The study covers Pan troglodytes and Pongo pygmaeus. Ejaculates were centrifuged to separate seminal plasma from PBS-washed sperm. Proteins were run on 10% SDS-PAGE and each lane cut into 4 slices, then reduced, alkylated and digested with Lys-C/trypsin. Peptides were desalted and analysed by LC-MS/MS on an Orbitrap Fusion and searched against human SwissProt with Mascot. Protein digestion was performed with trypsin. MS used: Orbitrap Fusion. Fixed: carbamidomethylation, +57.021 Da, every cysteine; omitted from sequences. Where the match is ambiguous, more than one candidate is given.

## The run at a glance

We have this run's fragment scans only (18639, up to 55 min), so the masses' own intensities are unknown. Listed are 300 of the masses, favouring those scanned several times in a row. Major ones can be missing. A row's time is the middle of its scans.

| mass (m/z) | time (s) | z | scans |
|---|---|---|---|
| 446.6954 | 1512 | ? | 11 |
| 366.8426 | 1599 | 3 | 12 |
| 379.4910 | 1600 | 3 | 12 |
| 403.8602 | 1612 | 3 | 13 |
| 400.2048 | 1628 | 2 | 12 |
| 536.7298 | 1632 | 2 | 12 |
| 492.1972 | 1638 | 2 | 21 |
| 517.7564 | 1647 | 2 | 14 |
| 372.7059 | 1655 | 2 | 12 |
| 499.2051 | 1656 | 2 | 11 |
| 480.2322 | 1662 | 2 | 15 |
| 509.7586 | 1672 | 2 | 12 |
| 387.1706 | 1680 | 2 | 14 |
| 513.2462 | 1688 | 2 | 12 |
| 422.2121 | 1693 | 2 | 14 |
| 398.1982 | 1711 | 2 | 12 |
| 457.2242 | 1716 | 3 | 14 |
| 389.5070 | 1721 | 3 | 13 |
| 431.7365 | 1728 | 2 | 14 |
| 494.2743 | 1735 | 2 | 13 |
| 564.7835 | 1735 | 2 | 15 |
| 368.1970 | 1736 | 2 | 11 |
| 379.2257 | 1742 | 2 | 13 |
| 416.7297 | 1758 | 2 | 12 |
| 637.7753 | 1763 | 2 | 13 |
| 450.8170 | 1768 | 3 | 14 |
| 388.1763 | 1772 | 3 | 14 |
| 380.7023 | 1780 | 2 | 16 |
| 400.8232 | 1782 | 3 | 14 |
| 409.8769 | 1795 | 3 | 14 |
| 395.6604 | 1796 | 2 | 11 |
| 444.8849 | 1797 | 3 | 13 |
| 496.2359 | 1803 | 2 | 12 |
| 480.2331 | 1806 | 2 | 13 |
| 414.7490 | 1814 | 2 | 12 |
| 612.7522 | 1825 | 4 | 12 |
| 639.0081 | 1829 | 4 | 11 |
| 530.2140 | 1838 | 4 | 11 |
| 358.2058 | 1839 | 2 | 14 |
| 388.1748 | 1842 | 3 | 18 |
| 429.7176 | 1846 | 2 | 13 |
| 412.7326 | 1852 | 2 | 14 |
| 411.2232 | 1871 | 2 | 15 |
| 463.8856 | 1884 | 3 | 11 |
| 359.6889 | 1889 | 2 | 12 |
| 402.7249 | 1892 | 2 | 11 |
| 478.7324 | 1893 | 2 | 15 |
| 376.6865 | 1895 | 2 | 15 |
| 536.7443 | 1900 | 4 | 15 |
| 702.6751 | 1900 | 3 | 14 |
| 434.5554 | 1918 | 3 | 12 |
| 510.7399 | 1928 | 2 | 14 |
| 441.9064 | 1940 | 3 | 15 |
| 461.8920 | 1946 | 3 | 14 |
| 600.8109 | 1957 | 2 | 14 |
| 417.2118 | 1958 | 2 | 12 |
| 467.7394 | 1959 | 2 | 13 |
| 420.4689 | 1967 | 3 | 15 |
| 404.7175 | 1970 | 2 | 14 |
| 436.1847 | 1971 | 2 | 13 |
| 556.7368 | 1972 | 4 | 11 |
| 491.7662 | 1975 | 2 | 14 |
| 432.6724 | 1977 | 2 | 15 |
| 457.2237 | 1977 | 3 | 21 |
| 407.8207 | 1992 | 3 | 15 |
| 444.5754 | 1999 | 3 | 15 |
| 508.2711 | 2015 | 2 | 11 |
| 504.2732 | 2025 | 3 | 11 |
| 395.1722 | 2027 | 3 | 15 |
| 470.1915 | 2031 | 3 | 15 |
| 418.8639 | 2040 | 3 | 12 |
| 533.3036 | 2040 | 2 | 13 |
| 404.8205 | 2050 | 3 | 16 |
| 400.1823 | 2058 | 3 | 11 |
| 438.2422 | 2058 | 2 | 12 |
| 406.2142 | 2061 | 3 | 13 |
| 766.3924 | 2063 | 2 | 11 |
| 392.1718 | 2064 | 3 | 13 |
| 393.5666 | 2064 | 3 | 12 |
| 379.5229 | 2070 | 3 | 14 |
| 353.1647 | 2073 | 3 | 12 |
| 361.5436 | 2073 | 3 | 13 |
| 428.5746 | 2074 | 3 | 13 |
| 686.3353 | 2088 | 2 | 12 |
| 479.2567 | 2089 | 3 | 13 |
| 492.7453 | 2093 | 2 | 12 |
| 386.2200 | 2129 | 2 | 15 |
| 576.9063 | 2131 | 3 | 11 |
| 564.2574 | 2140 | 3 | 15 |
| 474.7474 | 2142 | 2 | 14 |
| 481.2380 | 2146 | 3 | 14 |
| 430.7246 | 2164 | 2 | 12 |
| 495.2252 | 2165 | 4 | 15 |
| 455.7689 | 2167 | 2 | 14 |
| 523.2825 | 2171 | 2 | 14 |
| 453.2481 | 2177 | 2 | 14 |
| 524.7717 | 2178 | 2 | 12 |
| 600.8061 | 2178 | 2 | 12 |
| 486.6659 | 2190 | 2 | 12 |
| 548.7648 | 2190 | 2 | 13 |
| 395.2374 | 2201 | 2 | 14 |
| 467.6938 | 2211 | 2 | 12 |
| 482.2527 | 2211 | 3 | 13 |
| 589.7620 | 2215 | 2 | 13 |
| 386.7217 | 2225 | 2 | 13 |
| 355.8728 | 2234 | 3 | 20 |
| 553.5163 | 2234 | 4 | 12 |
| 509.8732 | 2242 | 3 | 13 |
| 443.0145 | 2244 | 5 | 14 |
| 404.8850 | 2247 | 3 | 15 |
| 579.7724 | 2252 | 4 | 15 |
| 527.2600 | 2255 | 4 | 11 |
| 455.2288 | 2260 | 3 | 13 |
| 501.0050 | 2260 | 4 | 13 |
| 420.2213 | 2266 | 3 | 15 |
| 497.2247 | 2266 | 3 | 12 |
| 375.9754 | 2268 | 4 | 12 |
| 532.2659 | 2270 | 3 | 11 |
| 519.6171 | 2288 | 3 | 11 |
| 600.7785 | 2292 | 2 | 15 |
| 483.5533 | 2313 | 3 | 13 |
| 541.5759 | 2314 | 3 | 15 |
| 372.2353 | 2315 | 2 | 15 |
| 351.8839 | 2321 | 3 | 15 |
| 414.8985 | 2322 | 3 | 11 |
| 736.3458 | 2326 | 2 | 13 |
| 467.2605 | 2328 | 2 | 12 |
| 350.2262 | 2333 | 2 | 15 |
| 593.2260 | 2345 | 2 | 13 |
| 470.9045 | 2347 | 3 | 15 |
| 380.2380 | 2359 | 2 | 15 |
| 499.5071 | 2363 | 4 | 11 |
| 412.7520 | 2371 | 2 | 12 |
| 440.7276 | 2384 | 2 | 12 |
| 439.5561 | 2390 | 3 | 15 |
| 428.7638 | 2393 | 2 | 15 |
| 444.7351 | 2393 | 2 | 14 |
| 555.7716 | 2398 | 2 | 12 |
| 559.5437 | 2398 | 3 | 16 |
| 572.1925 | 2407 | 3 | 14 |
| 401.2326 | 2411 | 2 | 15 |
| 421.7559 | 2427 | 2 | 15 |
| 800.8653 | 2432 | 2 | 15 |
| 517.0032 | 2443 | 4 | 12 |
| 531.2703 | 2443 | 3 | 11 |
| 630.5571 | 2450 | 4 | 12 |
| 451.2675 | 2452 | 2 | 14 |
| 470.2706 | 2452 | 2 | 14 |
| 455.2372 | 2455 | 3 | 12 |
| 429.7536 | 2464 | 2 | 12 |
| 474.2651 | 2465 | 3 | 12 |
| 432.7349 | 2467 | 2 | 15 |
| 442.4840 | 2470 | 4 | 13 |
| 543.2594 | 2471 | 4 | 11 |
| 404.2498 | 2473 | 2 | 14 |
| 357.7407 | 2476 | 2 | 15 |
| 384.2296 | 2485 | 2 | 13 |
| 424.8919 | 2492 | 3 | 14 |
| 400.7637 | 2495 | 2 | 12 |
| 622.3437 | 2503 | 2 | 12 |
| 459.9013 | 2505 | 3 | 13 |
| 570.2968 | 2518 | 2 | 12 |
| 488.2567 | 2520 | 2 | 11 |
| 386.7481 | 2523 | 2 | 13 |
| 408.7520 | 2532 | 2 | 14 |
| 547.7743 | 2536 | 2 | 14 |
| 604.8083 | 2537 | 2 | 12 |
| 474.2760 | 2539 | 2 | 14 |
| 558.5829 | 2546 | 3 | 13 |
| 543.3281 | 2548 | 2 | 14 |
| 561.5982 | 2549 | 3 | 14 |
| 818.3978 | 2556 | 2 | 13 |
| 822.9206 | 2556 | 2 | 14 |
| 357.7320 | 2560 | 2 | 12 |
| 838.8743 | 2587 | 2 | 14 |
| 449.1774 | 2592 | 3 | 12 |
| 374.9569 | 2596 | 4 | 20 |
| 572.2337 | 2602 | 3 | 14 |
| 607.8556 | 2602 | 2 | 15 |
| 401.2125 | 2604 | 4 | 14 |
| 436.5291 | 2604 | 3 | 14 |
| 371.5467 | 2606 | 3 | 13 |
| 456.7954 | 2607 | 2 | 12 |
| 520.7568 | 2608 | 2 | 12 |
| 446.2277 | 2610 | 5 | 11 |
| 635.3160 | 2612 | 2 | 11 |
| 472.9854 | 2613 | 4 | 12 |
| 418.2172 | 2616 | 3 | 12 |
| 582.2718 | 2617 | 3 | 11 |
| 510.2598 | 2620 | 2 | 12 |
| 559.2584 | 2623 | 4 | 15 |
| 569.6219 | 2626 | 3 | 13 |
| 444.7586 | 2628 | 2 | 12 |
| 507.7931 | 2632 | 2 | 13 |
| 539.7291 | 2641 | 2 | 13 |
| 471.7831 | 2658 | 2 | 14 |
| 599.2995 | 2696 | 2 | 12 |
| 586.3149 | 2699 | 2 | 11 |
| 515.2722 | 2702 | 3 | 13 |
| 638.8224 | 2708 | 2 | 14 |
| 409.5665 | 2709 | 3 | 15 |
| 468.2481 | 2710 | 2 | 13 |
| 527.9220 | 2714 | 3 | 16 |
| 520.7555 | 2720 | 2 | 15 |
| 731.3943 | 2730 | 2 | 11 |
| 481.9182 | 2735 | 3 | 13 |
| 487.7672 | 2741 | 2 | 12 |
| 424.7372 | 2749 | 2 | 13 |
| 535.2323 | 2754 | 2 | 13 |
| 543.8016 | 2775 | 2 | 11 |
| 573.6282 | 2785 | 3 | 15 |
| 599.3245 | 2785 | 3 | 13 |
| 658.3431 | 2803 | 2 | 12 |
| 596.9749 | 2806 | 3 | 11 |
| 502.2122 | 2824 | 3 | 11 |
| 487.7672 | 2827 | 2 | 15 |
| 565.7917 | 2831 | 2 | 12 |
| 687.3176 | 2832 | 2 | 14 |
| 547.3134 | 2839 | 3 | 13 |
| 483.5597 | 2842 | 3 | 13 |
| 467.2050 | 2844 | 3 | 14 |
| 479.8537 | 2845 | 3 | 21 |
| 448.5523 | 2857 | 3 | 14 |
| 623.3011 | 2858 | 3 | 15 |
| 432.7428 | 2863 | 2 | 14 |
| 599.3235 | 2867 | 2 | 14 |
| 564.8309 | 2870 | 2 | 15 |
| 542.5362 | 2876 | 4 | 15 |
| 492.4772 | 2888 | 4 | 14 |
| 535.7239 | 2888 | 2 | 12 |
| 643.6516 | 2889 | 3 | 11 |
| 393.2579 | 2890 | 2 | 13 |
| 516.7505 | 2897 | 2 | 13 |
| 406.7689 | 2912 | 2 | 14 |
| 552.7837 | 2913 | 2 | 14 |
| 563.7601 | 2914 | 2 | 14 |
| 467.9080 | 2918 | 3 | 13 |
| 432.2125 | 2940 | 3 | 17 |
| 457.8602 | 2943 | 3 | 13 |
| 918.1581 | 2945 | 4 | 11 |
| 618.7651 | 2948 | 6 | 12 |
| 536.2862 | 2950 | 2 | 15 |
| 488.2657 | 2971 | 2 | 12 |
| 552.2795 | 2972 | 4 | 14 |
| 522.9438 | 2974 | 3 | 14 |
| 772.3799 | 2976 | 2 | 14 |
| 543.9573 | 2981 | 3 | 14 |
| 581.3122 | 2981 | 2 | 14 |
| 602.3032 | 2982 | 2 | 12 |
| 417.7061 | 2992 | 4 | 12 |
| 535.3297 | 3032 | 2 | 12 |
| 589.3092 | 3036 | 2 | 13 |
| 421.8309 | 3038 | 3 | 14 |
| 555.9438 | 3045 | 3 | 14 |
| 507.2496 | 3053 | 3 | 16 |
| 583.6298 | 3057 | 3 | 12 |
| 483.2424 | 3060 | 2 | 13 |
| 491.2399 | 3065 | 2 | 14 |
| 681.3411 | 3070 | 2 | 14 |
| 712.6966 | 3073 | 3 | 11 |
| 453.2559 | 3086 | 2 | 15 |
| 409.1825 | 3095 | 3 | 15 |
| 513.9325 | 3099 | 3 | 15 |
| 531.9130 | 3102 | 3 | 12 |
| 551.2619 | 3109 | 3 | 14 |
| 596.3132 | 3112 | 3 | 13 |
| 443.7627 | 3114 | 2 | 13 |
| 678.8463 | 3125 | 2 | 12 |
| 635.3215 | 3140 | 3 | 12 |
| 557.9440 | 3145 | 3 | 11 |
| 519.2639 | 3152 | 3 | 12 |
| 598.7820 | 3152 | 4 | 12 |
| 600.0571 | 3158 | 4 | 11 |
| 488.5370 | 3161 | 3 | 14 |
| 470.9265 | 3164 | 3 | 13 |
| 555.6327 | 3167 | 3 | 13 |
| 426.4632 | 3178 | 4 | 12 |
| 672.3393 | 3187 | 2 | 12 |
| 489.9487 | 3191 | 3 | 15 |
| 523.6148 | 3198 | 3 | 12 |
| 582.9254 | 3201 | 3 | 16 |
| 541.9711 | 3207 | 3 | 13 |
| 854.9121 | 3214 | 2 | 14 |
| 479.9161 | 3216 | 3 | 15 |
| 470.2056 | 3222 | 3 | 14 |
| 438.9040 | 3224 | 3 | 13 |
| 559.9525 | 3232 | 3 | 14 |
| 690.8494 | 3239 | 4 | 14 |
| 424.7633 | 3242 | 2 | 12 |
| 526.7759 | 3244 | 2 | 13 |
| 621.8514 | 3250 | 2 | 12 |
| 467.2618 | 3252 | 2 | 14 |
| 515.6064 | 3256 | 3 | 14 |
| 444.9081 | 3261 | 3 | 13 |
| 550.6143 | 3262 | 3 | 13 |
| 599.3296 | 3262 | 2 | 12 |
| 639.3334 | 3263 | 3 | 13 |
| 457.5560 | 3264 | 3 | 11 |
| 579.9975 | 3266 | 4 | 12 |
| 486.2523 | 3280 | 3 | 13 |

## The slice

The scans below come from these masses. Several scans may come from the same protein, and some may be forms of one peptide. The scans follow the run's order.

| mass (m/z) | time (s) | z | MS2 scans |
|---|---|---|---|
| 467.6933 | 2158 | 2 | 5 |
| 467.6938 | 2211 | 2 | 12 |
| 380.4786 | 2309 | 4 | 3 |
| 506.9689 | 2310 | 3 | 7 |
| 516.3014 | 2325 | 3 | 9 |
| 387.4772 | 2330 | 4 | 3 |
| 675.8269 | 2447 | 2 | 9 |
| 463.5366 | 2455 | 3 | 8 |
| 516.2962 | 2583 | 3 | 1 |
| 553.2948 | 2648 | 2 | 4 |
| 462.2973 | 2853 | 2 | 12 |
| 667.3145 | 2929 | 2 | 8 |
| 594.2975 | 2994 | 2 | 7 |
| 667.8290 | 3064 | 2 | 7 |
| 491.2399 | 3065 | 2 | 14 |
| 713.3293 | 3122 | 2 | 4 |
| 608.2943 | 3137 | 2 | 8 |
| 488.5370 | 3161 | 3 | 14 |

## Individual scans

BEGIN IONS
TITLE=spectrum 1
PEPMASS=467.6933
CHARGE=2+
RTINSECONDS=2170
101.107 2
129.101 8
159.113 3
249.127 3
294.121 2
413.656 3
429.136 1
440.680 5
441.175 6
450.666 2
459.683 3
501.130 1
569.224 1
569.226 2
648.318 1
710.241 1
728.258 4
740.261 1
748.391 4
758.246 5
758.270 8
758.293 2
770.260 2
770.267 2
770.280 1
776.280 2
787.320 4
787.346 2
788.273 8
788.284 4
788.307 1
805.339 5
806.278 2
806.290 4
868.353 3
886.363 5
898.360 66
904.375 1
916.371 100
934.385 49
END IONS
Peak identities:
- 294.121: y5^2
- 805.339: y7 +FA
- 501.130: b4
- 788.273: b7 +SIS
- 129.101: y1-H2O
- 569.224: y5-H2O
- 787.320: y7-H2O
- 788.307: y7-NH3
- 770.267: b7-H2O
- 249.127: a2
- 934.385: prec
- 101.107: K immonium
Rank 1: EFADSISK with a calcium ion in place of two protons (+37.947 Da); the site is not settled
Confidence: uncertain, 40%
Also possible: n/a

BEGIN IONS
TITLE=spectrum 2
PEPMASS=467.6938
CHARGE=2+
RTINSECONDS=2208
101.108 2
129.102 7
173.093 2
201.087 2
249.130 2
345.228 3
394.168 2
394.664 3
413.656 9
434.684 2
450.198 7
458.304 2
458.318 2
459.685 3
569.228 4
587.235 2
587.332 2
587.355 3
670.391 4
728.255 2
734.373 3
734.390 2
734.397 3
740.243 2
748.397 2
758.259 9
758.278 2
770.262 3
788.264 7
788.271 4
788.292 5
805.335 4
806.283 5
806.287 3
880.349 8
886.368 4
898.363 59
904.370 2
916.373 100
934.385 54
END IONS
Peak identities:
- 587.235: y5
- 805.335: y7 +FA
- 788.271: b7
- 129.102: y1-H2O
- 569.228: y5-H2O
- 394.168: y7-H2O^2
- 394.664: y7-NH3^2
- 770.262: b7-H2O
- 934.385: prec
- 101.108: K immonium
Rank 1: EFADSISK + a calcium ion in place of two protons (+37.947 Da) (site open)
Confidence: uncertain, 40%
Also possible: n/a

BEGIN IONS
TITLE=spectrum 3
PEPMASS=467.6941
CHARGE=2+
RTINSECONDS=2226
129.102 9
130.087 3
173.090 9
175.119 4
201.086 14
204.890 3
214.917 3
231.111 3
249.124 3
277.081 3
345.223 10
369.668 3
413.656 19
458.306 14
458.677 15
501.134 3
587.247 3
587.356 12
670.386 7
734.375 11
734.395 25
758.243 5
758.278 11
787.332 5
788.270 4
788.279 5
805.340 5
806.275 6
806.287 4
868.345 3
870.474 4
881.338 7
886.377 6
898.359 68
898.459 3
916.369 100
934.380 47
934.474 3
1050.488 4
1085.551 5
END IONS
Peak identities:
- 587.247: y5
- 805.340: y7 +FA
- 501.134: b4
- 788.279: b7 +SIS
- 129.102: y1-H2O
- 130.087: y1-NH3
- 787.332: y7-H2O
- 249.124: a2
Rank 1: EFADSISK plus a potassium ion in place of a proton (+37.956 Da), site not determined
Confidence: uncertain, 40%
Also possible: n/a

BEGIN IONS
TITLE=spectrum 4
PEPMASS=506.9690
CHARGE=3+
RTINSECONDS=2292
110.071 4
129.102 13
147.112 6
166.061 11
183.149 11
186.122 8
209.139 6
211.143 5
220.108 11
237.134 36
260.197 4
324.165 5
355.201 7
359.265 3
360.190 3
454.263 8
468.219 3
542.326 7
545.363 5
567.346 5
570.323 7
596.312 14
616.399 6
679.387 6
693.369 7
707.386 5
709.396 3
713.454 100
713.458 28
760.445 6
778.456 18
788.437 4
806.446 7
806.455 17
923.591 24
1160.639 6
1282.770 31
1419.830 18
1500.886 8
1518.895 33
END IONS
Peak identities:
- 147.112: y1 +K
- 260.197: y2 +L
- 359.265: y3 +V
- 545.363: y5 +SV
- 616.399: y6 +A
- 713.454: y7 +P
- 923.591: y9 +PI
- 1282.770: y13
- 1419.830: y14 +H
- 237.134: b2 +VH
- 324.165: b3 +S
- 468.219: b5 +SG
- 596.312: b6 +K
- 693.369: b7 +P
- 806.455: b8 +I
- 1160.639: b12
- 129.102: y1-H2O
- 788.437: b8-H2O
- 209.139: a2
- 778.456: a8
- 1518.895: prec
- 183.149: int. PI-CO
- 186.122: int. GK
- 211.143: int. PI
- 360.190: int. SSGK
- 454.263: int. PASVV
- 567.346: int. PASVVL
- 110.071: H immonium
Rank 1: VHSSGKPIPASVVLK
Confidence: secure, 99%
Also possible: n/a

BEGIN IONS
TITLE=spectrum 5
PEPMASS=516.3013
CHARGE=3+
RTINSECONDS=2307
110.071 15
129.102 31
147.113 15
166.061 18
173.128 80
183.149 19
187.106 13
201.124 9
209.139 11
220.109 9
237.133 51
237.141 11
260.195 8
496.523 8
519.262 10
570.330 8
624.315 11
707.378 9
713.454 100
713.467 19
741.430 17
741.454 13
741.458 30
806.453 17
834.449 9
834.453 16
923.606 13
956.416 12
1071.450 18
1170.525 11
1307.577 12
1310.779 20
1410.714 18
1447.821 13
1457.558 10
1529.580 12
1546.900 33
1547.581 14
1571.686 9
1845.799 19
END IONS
Peak identities:
- 147.113: y1 +K
- 260.195: y2 +L
- 713.454: y7
- 923.606: y9 +PI
- 1310.779: y13
- 1447.821: y14 +H
- 237.133: b2 +VH
- 624.315: b6
- 834.449: b8 +PI
- 129.102: y1-H2O
- 209.139: a2
- 806.453: a8
- 1546.900: prec
- 110.071: H immonium
Rank 1: VHSS[Formyl]GKPIPASVVLK
Confidence: outside chance, 20%
Also possible: VHS[Formyl]SGKPIPASVVLK, outside chance, 20%
Same sequence; the site is what is uncertain.

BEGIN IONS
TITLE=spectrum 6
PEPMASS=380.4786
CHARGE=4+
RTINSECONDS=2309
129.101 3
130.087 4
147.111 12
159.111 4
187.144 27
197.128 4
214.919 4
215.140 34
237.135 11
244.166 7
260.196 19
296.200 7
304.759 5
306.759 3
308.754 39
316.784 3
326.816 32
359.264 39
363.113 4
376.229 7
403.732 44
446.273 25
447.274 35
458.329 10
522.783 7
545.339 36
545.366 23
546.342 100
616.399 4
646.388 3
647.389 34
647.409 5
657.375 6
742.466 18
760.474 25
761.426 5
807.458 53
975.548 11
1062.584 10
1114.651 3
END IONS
Same neutral mass as scan 4, in a different charge state and at about the same time. Recurring here: that scan's b2, y1, y2, y3, y5 and y6.
Peak identities:
- 147.111: y1 +K
- 260.196: y2 +L
- 359.264: y3 +V
- 458.329: y4 +V
- 545.366: y5 +S
- 616.399: y6 +A
- 237.135: b2 +VH
- 403.732: b8^2
- 129.101: y1-H2O
- 130.087: y1-NH3
- 546.342: y11-NH3^2
- 522.783: b11-NH3^2
- 376.229: prec-NH3^4
Rank 1: VHSSGKPIPASVVLK
Confidence: secure, 99%
Also possible: n/a

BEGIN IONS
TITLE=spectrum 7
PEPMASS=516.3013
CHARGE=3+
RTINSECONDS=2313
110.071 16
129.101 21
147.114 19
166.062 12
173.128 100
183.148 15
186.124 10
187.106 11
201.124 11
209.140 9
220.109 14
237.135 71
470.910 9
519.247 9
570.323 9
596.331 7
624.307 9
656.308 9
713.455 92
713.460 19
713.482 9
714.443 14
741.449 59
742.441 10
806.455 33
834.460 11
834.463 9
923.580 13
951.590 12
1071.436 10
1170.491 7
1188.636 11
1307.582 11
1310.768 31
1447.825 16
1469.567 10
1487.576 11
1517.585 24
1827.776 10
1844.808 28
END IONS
Peak identities:
- 147.114: y1 +K
- 713.455: y7
- 1310.768: y13
- 1447.825: y14 +H
- 237.135: b2 +VH
- 624.307: b6
- 1188.636: b12
- 129.101: y1-H2O
- 209.140: a2
- 110.071: H immonium
Rank 1: VHSS[Formyl]GKPIPASVVLK
Confidence: outside chance, 15%
Also possible: VHS[Formyl]SGKPIPASVVLK, outside chance, 15%; VHSSGKPIPAS[Formyl]VVLK, outside chance, 10%
Same sequence; the site is what is uncertain.

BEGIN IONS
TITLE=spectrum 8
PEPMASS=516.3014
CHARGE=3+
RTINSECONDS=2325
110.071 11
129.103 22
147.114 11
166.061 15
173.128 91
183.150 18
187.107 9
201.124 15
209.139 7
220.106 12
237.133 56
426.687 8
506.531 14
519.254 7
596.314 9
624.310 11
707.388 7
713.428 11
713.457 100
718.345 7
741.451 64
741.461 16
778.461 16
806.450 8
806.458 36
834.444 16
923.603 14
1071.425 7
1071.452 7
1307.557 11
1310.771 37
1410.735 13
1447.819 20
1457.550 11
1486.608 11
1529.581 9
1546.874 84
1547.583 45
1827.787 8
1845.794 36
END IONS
Peak identities:
- 147.114: y1 +K
- 713.457: y7
- 923.603: y9 +PI
- 1310.771: y13
- 1447.819: y14 +H
- 237.133: b2 +VH
- 624.310: b6
- 834.444: b8 +PI
- 129.103: y1-H2O
- 209.139: a2
- 596.314: a6
- 806.450: a8
- 110.071: H immonium
Rank 1: VHSS[Formyl]GKPIPASVVLK
Confidence: outside chance, 15%
Also possible: VHS[Formyl]SGKPIPASVVLK, outside chance, 15%
Same sequence; the site is what is uncertain.

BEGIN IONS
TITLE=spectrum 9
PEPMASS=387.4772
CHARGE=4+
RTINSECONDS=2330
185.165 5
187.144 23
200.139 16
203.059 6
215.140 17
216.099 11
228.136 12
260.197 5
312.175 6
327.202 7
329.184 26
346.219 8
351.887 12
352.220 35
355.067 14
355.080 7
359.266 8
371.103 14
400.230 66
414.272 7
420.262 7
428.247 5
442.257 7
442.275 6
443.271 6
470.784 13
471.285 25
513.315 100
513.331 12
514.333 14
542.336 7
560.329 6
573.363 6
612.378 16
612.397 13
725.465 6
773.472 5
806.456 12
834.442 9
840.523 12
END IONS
Peak identities:
- 260.197: y2 +LK
- 359.266: y3 +V
- 573.363: y5 +S[Formyl]V
- 612.378: y12^2
- 806.456: b8
Rank 1: VHSSGKPIPAS[Formyl]VVLK
Confidence: uncertain, 40%
Also possible: n/a

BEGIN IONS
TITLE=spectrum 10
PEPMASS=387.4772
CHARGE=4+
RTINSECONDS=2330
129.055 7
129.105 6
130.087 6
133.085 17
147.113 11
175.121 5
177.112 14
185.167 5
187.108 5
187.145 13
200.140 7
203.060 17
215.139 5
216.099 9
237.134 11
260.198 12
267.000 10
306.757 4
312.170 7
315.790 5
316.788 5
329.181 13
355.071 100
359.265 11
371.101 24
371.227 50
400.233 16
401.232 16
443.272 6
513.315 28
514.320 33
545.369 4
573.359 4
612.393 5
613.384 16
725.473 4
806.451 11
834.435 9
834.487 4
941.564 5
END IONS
Peak identities:
- 147.113: y1 +K
- 260.198: y2 +L
- 359.265: y3 +V
- 573.359: y5 +S[Formyl]V
- 371.227: y7^2 +PA
- 237.134: b2 +VH
- 806.451: b8
- 130.087: y1-NH3
Rank 1: VHSSGKPIPAS[Formyl]VVLK
Confidence: outside chance, 35%
Also possible: n/a

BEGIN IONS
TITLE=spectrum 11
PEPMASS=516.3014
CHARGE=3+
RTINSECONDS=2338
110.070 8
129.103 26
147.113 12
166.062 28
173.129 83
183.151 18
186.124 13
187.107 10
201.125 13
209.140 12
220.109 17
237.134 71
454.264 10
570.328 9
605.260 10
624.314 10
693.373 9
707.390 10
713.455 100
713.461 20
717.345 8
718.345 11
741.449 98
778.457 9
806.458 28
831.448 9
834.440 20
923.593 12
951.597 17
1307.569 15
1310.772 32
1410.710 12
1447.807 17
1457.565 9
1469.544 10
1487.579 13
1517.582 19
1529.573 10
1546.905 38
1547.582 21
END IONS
Peak identities:
- 147.113: y1 +K
- 713.455: y7
- 923.593: y9 +PI
- 1310.772: y13
- 1447.807: y14 +H
- 237.134: b2 +VH
- 624.314: b6
- 834.440: b8 +PI
- 129.103: y1-H2O
- 209.140: a2
- 454.264: int. PASVV
- 110.070: H immonium
Rank 1: VHSS[Formyl]GKPIPASVVLK
Confidence: outside chance, 20%
Also possible: VHS[Formyl]SGKPIPASVVLK, outside chance, 20%
Same sequence; the site is what is uncertain.

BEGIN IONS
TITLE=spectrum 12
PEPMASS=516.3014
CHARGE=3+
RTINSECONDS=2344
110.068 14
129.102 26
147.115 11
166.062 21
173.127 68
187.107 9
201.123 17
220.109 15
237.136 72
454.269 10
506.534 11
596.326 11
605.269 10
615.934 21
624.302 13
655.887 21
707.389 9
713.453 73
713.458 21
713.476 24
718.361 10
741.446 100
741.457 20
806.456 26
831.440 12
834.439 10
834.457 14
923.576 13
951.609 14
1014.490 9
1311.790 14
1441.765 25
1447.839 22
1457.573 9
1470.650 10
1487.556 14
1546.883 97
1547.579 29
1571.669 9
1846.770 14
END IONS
Peak identities:
- 147.115: y1 +K
- 713.453: y7
- 923.576: y9 +PI
- 655.887: y13^2
- 1447.839: y14 +H
- 237.136: b2 +VH
- 624.302: b6
- 834.439: b8 +PI
- 129.102: y1-H2O
- 1546.883: prec
Rank 1: VHSS[Formyl]GKPIPASVVLK
Confidence: outside chance, 20%
Also possible: VHS[Formyl]SGKPIPASVVLK, outside chance, 20%
Same sequence; the site is what is uncertain.

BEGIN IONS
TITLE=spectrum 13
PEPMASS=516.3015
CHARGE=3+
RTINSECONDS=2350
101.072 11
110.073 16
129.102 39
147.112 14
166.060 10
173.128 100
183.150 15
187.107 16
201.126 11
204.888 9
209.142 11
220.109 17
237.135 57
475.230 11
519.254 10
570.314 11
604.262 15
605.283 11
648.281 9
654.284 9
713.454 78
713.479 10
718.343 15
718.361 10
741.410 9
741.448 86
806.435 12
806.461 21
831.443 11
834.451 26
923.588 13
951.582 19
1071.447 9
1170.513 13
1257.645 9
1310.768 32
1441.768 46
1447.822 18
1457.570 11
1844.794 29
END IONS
Peak identities:
- 147.112: y1 +K
- 713.454: y7
- 923.588: y9 +PI
- 1310.768: y13
- 1447.822: y14 +H
- 237.135: b2 +VH
- 834.451: b8
- 129.102: y1-H2O
- 209.142: a2
- 110.073: H immonium
Rank 1: VHSS[Formyl]GKPIPASVVLK
Confidence: outside chance, 15%
Also possible: VHS[Formyl]SGKPIPASVVLK, outside chance, 15%; VHSSGKPIPAS[Formyl]VVLK, outside chance, 5%
Same sequence; the site is what is uncertain.

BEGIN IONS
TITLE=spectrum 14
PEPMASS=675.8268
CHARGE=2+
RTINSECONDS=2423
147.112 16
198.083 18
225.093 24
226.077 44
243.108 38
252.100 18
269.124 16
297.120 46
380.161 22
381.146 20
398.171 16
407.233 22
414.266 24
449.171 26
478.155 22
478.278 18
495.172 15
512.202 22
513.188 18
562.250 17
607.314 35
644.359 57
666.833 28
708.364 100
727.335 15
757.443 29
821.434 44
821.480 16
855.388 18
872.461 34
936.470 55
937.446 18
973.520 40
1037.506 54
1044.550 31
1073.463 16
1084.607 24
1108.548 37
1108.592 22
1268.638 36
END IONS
Peak identities:
- 147.112: y1 +K
- 407.233: y3 +M[Oxidation]L
- 478.278: y4 +A
- 607.314: y5 +E
- 708.364: y6 +T
- 821.434: y7 +I
- 936.470: y8 +D
- 1037.506: y9 +T
- 1108.548: y10 +A
- 243.108: b2 +QN
- 644.359: y6-CH4SO
- 757.443: y7-CH4SO
- 973.520: y9-CH4SO
- 1044.550: y10-CH4SO
- 297.120: b3-NH3
- 398.171: b4-NH3
- 512.202: b5-H2O
- 513.188: b5-NH3
- 727.335: b7-NH3
- 855.388: b8-H2O
- 1073.463: b10-H2O
- 666.833: prec-H2O^2
- 449.171: int. TEAM[Oxidation]
Rank 1: QNATDITEAM[Oxidation]LK
Confidence: secure, 99%
Also possible: n/a

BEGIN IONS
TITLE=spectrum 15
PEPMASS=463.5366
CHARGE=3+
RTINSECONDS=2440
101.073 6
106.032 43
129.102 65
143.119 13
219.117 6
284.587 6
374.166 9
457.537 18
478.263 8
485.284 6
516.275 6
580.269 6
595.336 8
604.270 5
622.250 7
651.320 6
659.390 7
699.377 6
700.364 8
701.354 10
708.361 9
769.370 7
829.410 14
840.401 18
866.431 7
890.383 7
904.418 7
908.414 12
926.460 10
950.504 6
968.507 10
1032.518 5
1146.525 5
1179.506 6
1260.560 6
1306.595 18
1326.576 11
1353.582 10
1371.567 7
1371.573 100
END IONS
Peak identities:
- 478.263: y4
- 708.361: y6 +TE
- 1146.525: y10
- 1260.560: y11 +N
- 129.102: y1-H2O
- 101.073: a1
- 457.537: prec-H2O^3
Rank 1: QNATDITEAM[Oxidation]LK with a calcium ion in place of two protons (+37.947 Da) (unlocalised)
Confidence: uncertain, 40%
Also possible: n/a

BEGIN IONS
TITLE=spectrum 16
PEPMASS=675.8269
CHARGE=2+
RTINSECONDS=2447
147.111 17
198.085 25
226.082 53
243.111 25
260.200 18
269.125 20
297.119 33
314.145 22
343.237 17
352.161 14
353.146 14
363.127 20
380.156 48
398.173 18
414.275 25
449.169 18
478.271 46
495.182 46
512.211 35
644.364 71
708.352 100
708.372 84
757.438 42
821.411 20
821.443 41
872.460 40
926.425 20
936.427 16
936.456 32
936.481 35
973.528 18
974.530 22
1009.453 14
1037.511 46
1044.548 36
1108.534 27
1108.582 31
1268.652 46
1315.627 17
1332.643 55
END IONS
The same precursor as scan 14 and at about the same time. Shared peaks include that scan's b2, y1, y4, y6, y7, y8, y9 and y10.
Peak identities:
- 147.111: y1 +K
- 260.200: y2 +L
- 478.271: y4 +AM[Oxidation]
- 708.352: y6 +TE
- 821.443: y7 +I
- 936.481: y8 +D
- 1037.511: y9 +T
- 1108.534: y10 +A
- 243.111: b2 +QN
- 314.145: b3 +A
- 343.237: y3-CH4SO
- 644.364: y6-CH4SO
- 226.082: b2-NH3
- 297.119: b3-NH3
- 398.173: b4-NH3
- 512.211: b5-H2O
- 926.425: b9-H2O
- 449.169: int. TEAM[Oxidation]
Rank 1: QNATDITEAM[Oxidation]LK
Confidence: secure, 99%
Also possible: n/a

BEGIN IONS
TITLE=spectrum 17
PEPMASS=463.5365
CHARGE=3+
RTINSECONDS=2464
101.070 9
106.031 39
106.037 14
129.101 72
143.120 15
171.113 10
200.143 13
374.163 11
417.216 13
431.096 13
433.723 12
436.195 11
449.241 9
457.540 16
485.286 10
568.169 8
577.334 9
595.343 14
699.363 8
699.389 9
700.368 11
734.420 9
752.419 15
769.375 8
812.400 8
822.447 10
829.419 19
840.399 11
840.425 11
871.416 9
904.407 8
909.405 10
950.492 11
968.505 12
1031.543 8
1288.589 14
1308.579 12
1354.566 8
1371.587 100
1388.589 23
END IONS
Peak identities: none
Rank 1: unidentified

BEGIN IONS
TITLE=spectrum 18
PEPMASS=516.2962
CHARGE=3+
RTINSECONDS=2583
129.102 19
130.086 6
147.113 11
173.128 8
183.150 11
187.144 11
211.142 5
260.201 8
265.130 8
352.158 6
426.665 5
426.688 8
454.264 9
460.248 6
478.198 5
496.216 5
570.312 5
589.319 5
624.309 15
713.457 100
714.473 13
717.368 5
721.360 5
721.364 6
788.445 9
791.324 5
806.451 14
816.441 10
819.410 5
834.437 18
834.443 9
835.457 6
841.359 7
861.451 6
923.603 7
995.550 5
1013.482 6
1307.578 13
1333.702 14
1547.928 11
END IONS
Against scan 4, the neutral mass is about 27.98 Da heavier. Recurring here: that scan's y1, y2, y7 and y9. Shifted by that mass: scan 4's b6 to 624.309, b7 to 721.364, b8 to 834.443.
Peak identities:
- 147.113: y1 +K
- 260.201: y2 +L
- 713.457: y7
- 923.603: y9 +PI
- 265.130: b2 +[Formyl]-VH
- 352.158: b3 +S
- 496.216: b5 +SG
- 624.309: b6 +K
- 721.364: b7 +P
- 834.443: b8 +I
- 129.102: y1-H2O
- 130.086: y1-NH3
- 478.198: b5-H2O
- 816.441: b8-H2O
- 806.451: a8
- 454.264: int. PASVV
Rank 1: [Formyl]-VHSSGKPIPASVVLK
Confidence: probable, 85%
Also possible: n/a

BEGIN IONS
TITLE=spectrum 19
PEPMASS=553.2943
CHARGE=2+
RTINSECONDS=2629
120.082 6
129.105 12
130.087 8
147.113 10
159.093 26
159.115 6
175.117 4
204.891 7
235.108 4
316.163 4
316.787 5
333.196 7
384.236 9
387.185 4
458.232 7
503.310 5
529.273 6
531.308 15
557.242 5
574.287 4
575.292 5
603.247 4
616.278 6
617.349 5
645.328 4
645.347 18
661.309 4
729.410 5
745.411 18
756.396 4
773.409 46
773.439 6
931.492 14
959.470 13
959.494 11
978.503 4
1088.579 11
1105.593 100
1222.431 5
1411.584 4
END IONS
Peak identities:
- 147.113: y1 +K
- 333.196: y2 +W
- 575.292: y4 +NQ
- 384.236: b3 +RNL
- 531.308: b4 +F
- 645.347: b5 +N
- 773.409: b6 +Q
- 959.494: b7 +W
- 130.087: y1-NH3
- 316.163: y2-NH3
- 503.310: a4
- 745.411: a6
- 931.492: a7
- 1105.593: prec
- 120.082: F immonium
- 159.093: W immonium
Rank 1: RNLFNQWK
Confidence: secure, 99%
Also possible: n/a

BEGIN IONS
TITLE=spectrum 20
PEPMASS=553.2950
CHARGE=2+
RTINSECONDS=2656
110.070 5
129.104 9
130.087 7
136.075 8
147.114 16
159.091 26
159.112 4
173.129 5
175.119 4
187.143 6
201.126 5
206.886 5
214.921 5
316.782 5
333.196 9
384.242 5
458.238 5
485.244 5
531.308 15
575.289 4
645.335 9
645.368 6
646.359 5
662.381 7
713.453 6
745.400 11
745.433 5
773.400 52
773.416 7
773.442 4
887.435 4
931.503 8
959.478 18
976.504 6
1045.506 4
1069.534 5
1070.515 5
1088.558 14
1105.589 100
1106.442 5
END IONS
The same precursor as scan 19 and at about the same time. Shared peaks include scan 19's b3, b4, b5, b6, b7, y1, y2 and y4.
Peak identities:
- 147.114: y1 +K
- 333.196: y2 +W
- 575.289: y4 +NQ
- 384.242: b3 +RNL
- 531.308: b4 +F
- 645.335: b5 +N
- 773.400: b6 +Q
- 959.478: b7 +W
- 130.087: y1-NH3
- 1105.589: prec
- 159.091: W immonium
Rank 1: RNLFNQWK
Confidence: secure, 98%
Also possible: n/a

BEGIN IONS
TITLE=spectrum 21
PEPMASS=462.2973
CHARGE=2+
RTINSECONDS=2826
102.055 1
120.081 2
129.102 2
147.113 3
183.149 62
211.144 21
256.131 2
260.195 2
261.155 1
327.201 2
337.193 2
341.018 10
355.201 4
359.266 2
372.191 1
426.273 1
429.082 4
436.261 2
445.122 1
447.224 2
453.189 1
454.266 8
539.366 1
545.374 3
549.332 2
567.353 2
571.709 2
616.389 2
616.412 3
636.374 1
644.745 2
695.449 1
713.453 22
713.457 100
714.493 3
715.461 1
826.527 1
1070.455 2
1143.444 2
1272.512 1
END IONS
Relative to scan 4, the neutral mass is about 595.31 Da lighter. The peaks in common include that scan's y1, y2, y3, y5, y6 and y7. Moved by the same mass: that scan's b8 to 211.144 (b2 here).
Peak identities:
- 147.113: y1 +K
- 260.195: y2 +L
- 359.266: y3 +V
- 545.374: y5 +SV
- 616.412: y6 +A
- 713.457: y7 +P
- 826.527: y8 +I
- 211.144: b2 +PI
- 129.102: y1-H2O
- 695.449: y7-H2O
- 183.149: a2
- 256.131: int. PAS
- 355.201: int. PASV
- 454.266: int. PASVV
- 567.353: int. PASVVL
Rank 1: PIPASVVLK
Confidence: secure, 99%
Also possible: n/a

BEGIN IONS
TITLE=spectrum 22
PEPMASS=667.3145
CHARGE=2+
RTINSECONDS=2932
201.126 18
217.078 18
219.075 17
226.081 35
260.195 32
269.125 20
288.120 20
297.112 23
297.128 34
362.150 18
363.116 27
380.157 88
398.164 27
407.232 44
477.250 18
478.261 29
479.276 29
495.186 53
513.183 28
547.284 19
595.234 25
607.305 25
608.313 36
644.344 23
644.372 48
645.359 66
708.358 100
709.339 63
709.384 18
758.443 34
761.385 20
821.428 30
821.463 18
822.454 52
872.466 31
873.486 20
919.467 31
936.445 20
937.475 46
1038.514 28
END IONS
Relative to scan 14, this peptide measures about 17.02 Da lighter. Recurring here: scan 14's y3, y5, y6 and y7. Shifted by that mass: that scan's b2 to 226.081.
Peak identities:
- 260.195: y2 +LK
- 407.232: y3 +M[Oxidation]
- 478.261: y4 +A
- 607.305: y5 +E
- 708.358: y6 +T
- 821.428: y7 +I
- 226.081: b2 +[Gln->pyro-Glu]-QN
- 297.112: b3 +A
- 398.164: b4 +T
- 513.183: b5 +D
- 872.466: y8-CH4SO
- 380.157: b4-H2O
- 495.186: b5-H2O
- 269.125: a3
Rank 1: [Gln->pyro-Glu]-QNATDITEAM[Oxidation]LK
Confidence: secure, 99%
Also possible: n/a

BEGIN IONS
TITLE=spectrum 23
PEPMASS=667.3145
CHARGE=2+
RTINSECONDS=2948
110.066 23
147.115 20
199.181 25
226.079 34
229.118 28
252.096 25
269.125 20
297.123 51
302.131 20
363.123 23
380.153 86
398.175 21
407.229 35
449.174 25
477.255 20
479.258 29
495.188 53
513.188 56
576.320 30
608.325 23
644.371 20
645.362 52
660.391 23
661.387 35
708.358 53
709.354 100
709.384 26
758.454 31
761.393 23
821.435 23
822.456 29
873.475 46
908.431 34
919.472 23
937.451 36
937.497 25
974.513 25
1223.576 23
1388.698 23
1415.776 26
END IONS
Same precursor as scan 22 and at about the same time. Recurring here: that scan's b2, b4, b5, y3, y6 and y7.
Peak identities:
- 147.115: y1 +K
- 407.229: y3 +M[Oxidation]L
- 708.358: y6 +TEA
- 821.435: y7 +I
- 226.079: b2 +[Gln->pyro-Glu]-QN
- 297.123: b3 +A
- 398.175: b4 +T
- 513.188: b5 +D
- 380.153: b4-H2O
- 495.188: b5-H2O
- 269.125: a3
- 302.131: int. TEA
Rank 1: [Gln->pyro-Glu]-QNATDITEAM[Oxidation]LK
Confidence: secure, 99%
Also possible: n/a

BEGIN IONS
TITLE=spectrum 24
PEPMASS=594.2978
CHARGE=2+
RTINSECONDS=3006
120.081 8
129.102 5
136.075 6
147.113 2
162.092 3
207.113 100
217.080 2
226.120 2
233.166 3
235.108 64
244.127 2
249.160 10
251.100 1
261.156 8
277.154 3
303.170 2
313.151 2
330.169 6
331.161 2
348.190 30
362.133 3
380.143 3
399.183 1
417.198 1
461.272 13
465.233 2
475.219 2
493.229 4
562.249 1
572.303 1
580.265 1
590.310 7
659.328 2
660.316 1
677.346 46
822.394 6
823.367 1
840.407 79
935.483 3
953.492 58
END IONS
Peak identities:
- 147.113: y1 +K
- 261.156: y2 +N
- 461.272: y4 +LS
- 590.310: y5 +E
- 677.346: y6 +S
- 953.492: y8 +LY
- 235.108: b2 +SF
- 348.190: b3 +L
- 840.407: b7
- 129.102: y1-H2O
- 244.127: y2-NH3
- 331.161: y3-NH3
- 572.303: y5-H2O
- 659.328: y6-H2O
- 660.316: y6-NH3
- 330.169: y6-H2O^2
- 823.367: y7-NH3
- 935.483: y8-H2O
- 822.394: b7-H2O
- 207.113: a2
- 217.080: int. SE
- 249.160: int. LY-CO
- 251.100: int. YS
- 277.154: int. LY
- 362.133: int. YSE-H2O
- 380.143: int. YSE
- 417.198: int. SELS
- 493.229: int. LYSE
- 120.081: F immonium
- 136.075: Y immonium
Rank 1: SFLYSELSNK
Confidence: secure, 99%
Also possible: n/a

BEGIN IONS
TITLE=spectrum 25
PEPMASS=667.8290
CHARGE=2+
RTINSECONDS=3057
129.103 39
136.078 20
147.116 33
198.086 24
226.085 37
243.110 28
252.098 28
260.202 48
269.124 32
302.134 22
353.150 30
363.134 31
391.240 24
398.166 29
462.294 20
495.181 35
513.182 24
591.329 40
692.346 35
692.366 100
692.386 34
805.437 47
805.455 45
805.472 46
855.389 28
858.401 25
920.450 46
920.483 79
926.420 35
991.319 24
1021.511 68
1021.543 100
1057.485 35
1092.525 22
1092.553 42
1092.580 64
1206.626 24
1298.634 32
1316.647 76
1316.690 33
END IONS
Relative to scan 14, this peptide measures about 16.00 Da lighter. The peaks in common include that scan's b2 and y1. Moved by the same mass: scan 14's y3 to 391.240, y5 to 591.329, y6 to 692.366, y7 to 805.455, y8 to 920.483.
Peak identities:
- 147.116: y1 +K
- 260.202: y2 +L
- 391.240: y3 +M
- 591.329: y5 +EA
- 692.366: y6 +T
- 805.455: y7 +I
- 920.483: y8 +D
- 1021.511: y9 +T
- 1092.553: y10 +A
- 1206.626: y11 +N
- 243.110: b2 +QN
- 129.103: y1-H2O
- 226.085: b2-NH3
- 398.166: b4-NH3
- 855.389: b8-H2O
- 926.420: b9-H2O
- 1057.485: b10-H2O
- 302.134: int. TEA
Rank 1: QNATDITEAMLK
Confidence: secure, 99%
Also possible: n/a

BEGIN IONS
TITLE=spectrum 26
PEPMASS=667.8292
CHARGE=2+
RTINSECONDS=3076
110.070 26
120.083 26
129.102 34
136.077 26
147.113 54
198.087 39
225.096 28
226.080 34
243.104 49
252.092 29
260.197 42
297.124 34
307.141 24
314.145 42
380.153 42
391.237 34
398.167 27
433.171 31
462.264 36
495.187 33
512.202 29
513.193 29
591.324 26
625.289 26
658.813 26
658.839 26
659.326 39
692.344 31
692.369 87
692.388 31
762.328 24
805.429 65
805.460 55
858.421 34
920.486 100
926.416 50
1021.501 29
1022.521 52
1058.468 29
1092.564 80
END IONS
Same precursor as scan 25 and at about the same time. The peaks in common include that scan's y1, y2, y3, y5, y6, y7, y8 and y10.
Peak identities:
- 147.113: y1 +K
- 260.197: y2 +L
- 391.237: y3 +M
- 591.324: y5 +EA
- 692.369: y6 +T
- 805.460: y7 +I
- 920.486: y8 +D
- 1092.564: y10 +AT
- 314.145: b3 +QNA
- 129.102: y1-H2O
- 225.096: b2-H2O
- 226.080: b2-NH3
- 297.124: b3-NH3
- 398.167: b4-NH3
- 512.202: b5-H2O
- 513.193: b5-NH3
- 625.289: b6-H2O
- 926.416: b9-H2O
- 658.839: prec-H2O^2
- 659.326: prec-NH3^2
Rank 1: QNATDITEAMLK
Confidence: secure, 99%
Also possible: n/a

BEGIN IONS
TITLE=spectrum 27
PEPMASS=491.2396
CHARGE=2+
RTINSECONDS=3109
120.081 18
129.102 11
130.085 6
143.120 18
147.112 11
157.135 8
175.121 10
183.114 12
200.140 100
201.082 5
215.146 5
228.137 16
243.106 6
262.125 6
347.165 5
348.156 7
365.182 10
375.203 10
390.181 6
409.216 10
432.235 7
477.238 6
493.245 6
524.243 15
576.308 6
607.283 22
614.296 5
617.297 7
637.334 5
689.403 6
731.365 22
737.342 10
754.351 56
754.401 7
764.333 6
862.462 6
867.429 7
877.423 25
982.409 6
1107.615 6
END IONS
Peak identities:
- 147.112: y1 +K
- 365.182: y2 +W[Dioxidation]
- 493.245: y3 +Q
- 607.283: y4 +N
- 754.351: y5 +F
- 867.429: y6 +L
- 228.137: b2 +NL
- 375.203: b3 +F
- 617.297: b5 +NQ
- 129.102: y1-H2O
- 130.085: y1-NH3
- 348.156: y2-NH3
- 200.140: a2
- 120.081: F immonium
Rank 1: NLFNQW[Dioxidation]K
Confidence: probable, 90%
Also possible: n/a

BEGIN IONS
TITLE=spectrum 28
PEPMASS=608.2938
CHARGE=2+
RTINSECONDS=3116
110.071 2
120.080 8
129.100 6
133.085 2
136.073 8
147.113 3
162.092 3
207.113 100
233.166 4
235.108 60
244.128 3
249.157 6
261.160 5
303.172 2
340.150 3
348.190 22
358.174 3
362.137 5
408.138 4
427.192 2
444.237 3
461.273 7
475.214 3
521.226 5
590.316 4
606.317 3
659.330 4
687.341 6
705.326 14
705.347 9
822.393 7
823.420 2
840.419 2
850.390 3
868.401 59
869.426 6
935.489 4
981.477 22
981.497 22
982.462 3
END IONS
Relative to scan 24, this peptide measures about 27.99 Da heavier. The peaks in common include that scan's b2, b3, y1, y2, y4 and y5. Shifted by that mass: that scan's b7 to 868.401, y6 to 705.347, y8 to 981.497.
Peak identities:
- 147.113: y1 +K
- 261.160: y2 +N
- 461.273: y4 +LS
- 590.316: y5 +E
- 705.347: y6 +S[Formyl]
- 981.497: y8 +LY
- 235.108: b2 +SF
- 348.190: b3 +L
- 868.401: b7
- 244.128: y2-NH3
- 444.237: y4-NH3
- 687.341: y6-H2O
- 850.390: b7-H2O
- 207.113: a2
- 840.419: a7
- 408.138: int. YS[Formyl]E
- 521.226: int. LYS[Formyl]E
- 120.080: F immonium
- 136.073: Y immonium
Rank 1: SFLYS[Formyl]ELSNK
Confidence: probable, 90%
Also possible: n/a

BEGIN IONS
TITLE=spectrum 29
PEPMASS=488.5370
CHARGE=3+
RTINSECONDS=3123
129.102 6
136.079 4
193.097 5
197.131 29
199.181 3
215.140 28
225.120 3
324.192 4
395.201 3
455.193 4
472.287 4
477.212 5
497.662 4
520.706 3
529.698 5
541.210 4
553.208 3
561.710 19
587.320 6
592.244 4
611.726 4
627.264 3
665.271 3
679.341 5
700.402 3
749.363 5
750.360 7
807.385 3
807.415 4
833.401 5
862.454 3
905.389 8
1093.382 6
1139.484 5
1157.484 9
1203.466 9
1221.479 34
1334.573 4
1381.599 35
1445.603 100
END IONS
Peak identities:
- 541.210: y4
- 561.710: y9^2
- 1221.479: y10 +V
- 1334.573: y11 +I
- 129.102: y1-H2O
- 477.212: y4-CH4SO
- 592.244: y5-CH4SO
- 1157.484: y10-CH4SO
- 1203.466: y10-H2O
- 225.120: b2-H2O
- 324.192: b3-H2O
- 905.389: b8-H2O
- 215.140: a2
Rank 1: EIVSDLIDSCM[Oxidation]K with a calcium ion in place of two protons (+37.947 Da); the site is not settled
Confidence: uncertain, 40%
Also possible: n/a

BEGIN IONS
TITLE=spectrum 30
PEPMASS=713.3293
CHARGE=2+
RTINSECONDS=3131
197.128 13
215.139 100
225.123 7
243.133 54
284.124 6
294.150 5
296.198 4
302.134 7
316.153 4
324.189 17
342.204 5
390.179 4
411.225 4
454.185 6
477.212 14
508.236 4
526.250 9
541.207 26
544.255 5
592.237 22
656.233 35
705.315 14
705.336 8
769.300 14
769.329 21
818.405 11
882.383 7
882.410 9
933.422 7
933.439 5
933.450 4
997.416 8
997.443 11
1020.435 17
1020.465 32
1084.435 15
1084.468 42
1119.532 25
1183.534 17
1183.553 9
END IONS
Peak identities:
- 294.150: y2 +M[Oxidation]K
- 454.185: y3 +C
- 541.207: y4 +S
- 656.233: y5 +D
- 769.329: y6 +I
- 882.410: y7 +L
- 997.443: y8 +D
- 1084.468: y9 +S
- 1183.534: y10 +V
- 243.133: b2 +EI
- 342.204: b3 +V
- 544.255: b5 +SD
- 390.179: y3-CH4SO
- 477.212: y4-CH4SO
- 818.405: y7-CH4SO
- 933.439: y8-CH4SO
- 1020.465: y9-CH4SO
- 1119.532: y10-CH4SO
- 225.123: b2-H2O
- 324.189: b3-H2O
- 411.225: b4-H2O
- 526.250: b5-H2O
- 215.139: a2
- 284.124: int. VSD-H2O
- 302.134: int. VSD
- 316.153: int. SDL
Rank 1: EIVSDLIDSCM[Oxidation]K
Confidence: secure, 99%
Also possible: n/a

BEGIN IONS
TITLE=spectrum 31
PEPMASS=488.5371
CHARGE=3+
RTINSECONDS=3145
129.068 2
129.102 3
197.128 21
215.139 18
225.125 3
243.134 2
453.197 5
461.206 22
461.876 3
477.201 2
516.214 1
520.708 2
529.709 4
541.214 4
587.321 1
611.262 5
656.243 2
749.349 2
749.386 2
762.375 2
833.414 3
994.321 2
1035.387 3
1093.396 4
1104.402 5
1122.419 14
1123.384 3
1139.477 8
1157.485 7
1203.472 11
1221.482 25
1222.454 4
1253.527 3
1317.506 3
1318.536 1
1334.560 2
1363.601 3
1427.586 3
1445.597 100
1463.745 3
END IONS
Compared with scan 30, this peptide measures about 37.95 Da heavier. The peaks in common include that scan's b2 and y4. Moved by the same mass: scan 30's y8 to 1035.387, y9 to 1122.419, y10 to 1221.482.
Peak identities:
- 541.214: y4
- 1035.387: y8
- 1122.419: y9 +S
- 1221.482: y10 +V
- 1334.560: y11 +I
- 243.134: b2 +EI
- 1317.506: b11
- 129.102: y1-H2O
- 1104.402: y9-H2O
- 1157.485: y10-CH4SO
- 1203.472: y10-H2O
- 225.125: b2-H2O
- 215.139: a2
Rank 1: EIVSDLIDSCM[Oxidation]K with a calcium ion in place of two protons (+37.947 Da); the site is not settled
Confidence: probable, 90%
Also possible: n/a

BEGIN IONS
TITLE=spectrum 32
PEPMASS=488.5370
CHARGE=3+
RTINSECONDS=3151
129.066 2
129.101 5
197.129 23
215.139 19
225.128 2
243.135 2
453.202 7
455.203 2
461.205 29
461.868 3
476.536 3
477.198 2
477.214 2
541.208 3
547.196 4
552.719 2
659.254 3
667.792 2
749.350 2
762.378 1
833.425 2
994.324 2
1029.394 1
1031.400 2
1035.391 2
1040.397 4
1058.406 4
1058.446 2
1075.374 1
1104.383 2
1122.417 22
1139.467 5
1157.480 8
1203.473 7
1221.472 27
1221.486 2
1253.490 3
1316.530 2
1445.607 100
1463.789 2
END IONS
Peak identities:
- 541.208: y4
- 1035.391: y8
- 1122.417: y9 +S
- 1221.486: y10 +V
- 667.792: y11^2 +I
- 243.135: b2 +EI
- 477.214: y4-CH4SO
- 1203.473: y10-H2O
- 225.128: b2-H2O
- 215.139: a2
Rank 1: EIVSDLIDSCM[Oxidation]K, carrying a calcium ion in place of two protons (+37.947 Da) at an undetermined site
Confidence: uncertain, 40%
Also possible: n/a

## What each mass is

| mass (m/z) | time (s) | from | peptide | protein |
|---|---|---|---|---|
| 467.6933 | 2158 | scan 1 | EFADSISK + a calcium ion in place of two protons (+37.947 Da) (site open) (only a guess) | AKAP4 isoform 1 (A0A2J8JH75), if the peptide is right |
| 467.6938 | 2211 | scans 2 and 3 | EFADSISK plus a calcium ion in place of two protons (+37.947 Da), site not determined (only a guess) | AKAP4 isoform 1 (A0A2J8JH75), if the peptide is right |
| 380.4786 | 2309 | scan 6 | VHSSGKPIPASVVLK | AKAP4 isoform 1 (A0A2J8JH75) |
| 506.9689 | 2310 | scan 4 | VHSSGKPIPASVVLK | AKAP4 isoform 1 (A0A2J8JH75) |
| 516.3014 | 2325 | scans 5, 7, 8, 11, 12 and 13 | VHSS[Formyl]GKPIPASVVLK (only a guess) | AKAP4 isoform 1 (A0A2J8JH75), if the peptide is right |
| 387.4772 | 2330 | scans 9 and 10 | VHSSGKPIPAS[Formyl]VVLK (only a guess) | AKAP4 isoform 1 (A0A2J8JH75), if the peptide is right |
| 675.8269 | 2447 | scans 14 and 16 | QNATDITEAM[Oxidation]LK | AKAP4 isoform 1 (A0A2J8JH75) |
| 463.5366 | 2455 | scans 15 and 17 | QNATDITEAM[Oxidation]LK with a calcium ion in place of two protons (+37.947 Da) (unlocalised) (only a guess) | AKAP4 isoform 1 (A0A2J8JH75), if the peptide is right |
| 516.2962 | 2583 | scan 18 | [Formyl]-VHSSGKPIPASVVLK | AKAP4 isoform 1 (A0A2J8JH75) |
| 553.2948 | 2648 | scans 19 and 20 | RNLFNQWK | AKAP4 isoform 1 (A0A2J8JH75) |
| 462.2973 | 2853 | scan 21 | PIPASVVLK | AKAP4 isoform 1 (A0A2J8JH75) |
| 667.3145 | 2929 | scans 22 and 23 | [Gln->pyro-Glu]-QNATDITEAM[Oxidation]LK | AKAP4 isoform 1 (A0A2J8JH75) |
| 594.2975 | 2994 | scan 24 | SFLYSELSNK | AKAP4 isoform 1 (A0A2J8JH75) |
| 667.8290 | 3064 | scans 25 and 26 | QNATDITEAMLK | AKAP4 isoform 1 (A0A2J8JH75) |
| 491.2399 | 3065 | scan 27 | NLFNQW[Dioxidation]K | AKAP4 isoform 1 (A0A2J8JH75) |
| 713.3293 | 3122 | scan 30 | EIVSDLIDSCM[Oxidation]K | AKAP4 isoform 1 (A0A2J8JH75) |
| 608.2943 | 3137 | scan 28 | SFLYS[Formyl]ELSNK | AKAP4 isoform 1 (A0A2J8JH75) |
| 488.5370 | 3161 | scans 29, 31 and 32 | EIVSDLIDSCM[Oxidation]K with a calcium ion in place of two protons (+37.947 Da); the site is not settled | AKAP4 isoform 1 (A0A2J8JH75) |

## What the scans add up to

- Scans 4, 6, 14, 16, 18, 19, 20, 21, 22, 23, 24, 25, 26, 27, 28, 30 and 31: 7 peptides of AKAP4 isoform 1 (CK820_G0047716, A0A2J8JH75). These scans cover residues 300-309, 354-368, 377-388 and 409-428 of its 854 residues. Scans 1, 2, 3, 5, 7, 8, 9, 10, 11, 12, 13, 15, 29 and 32 may belong here too.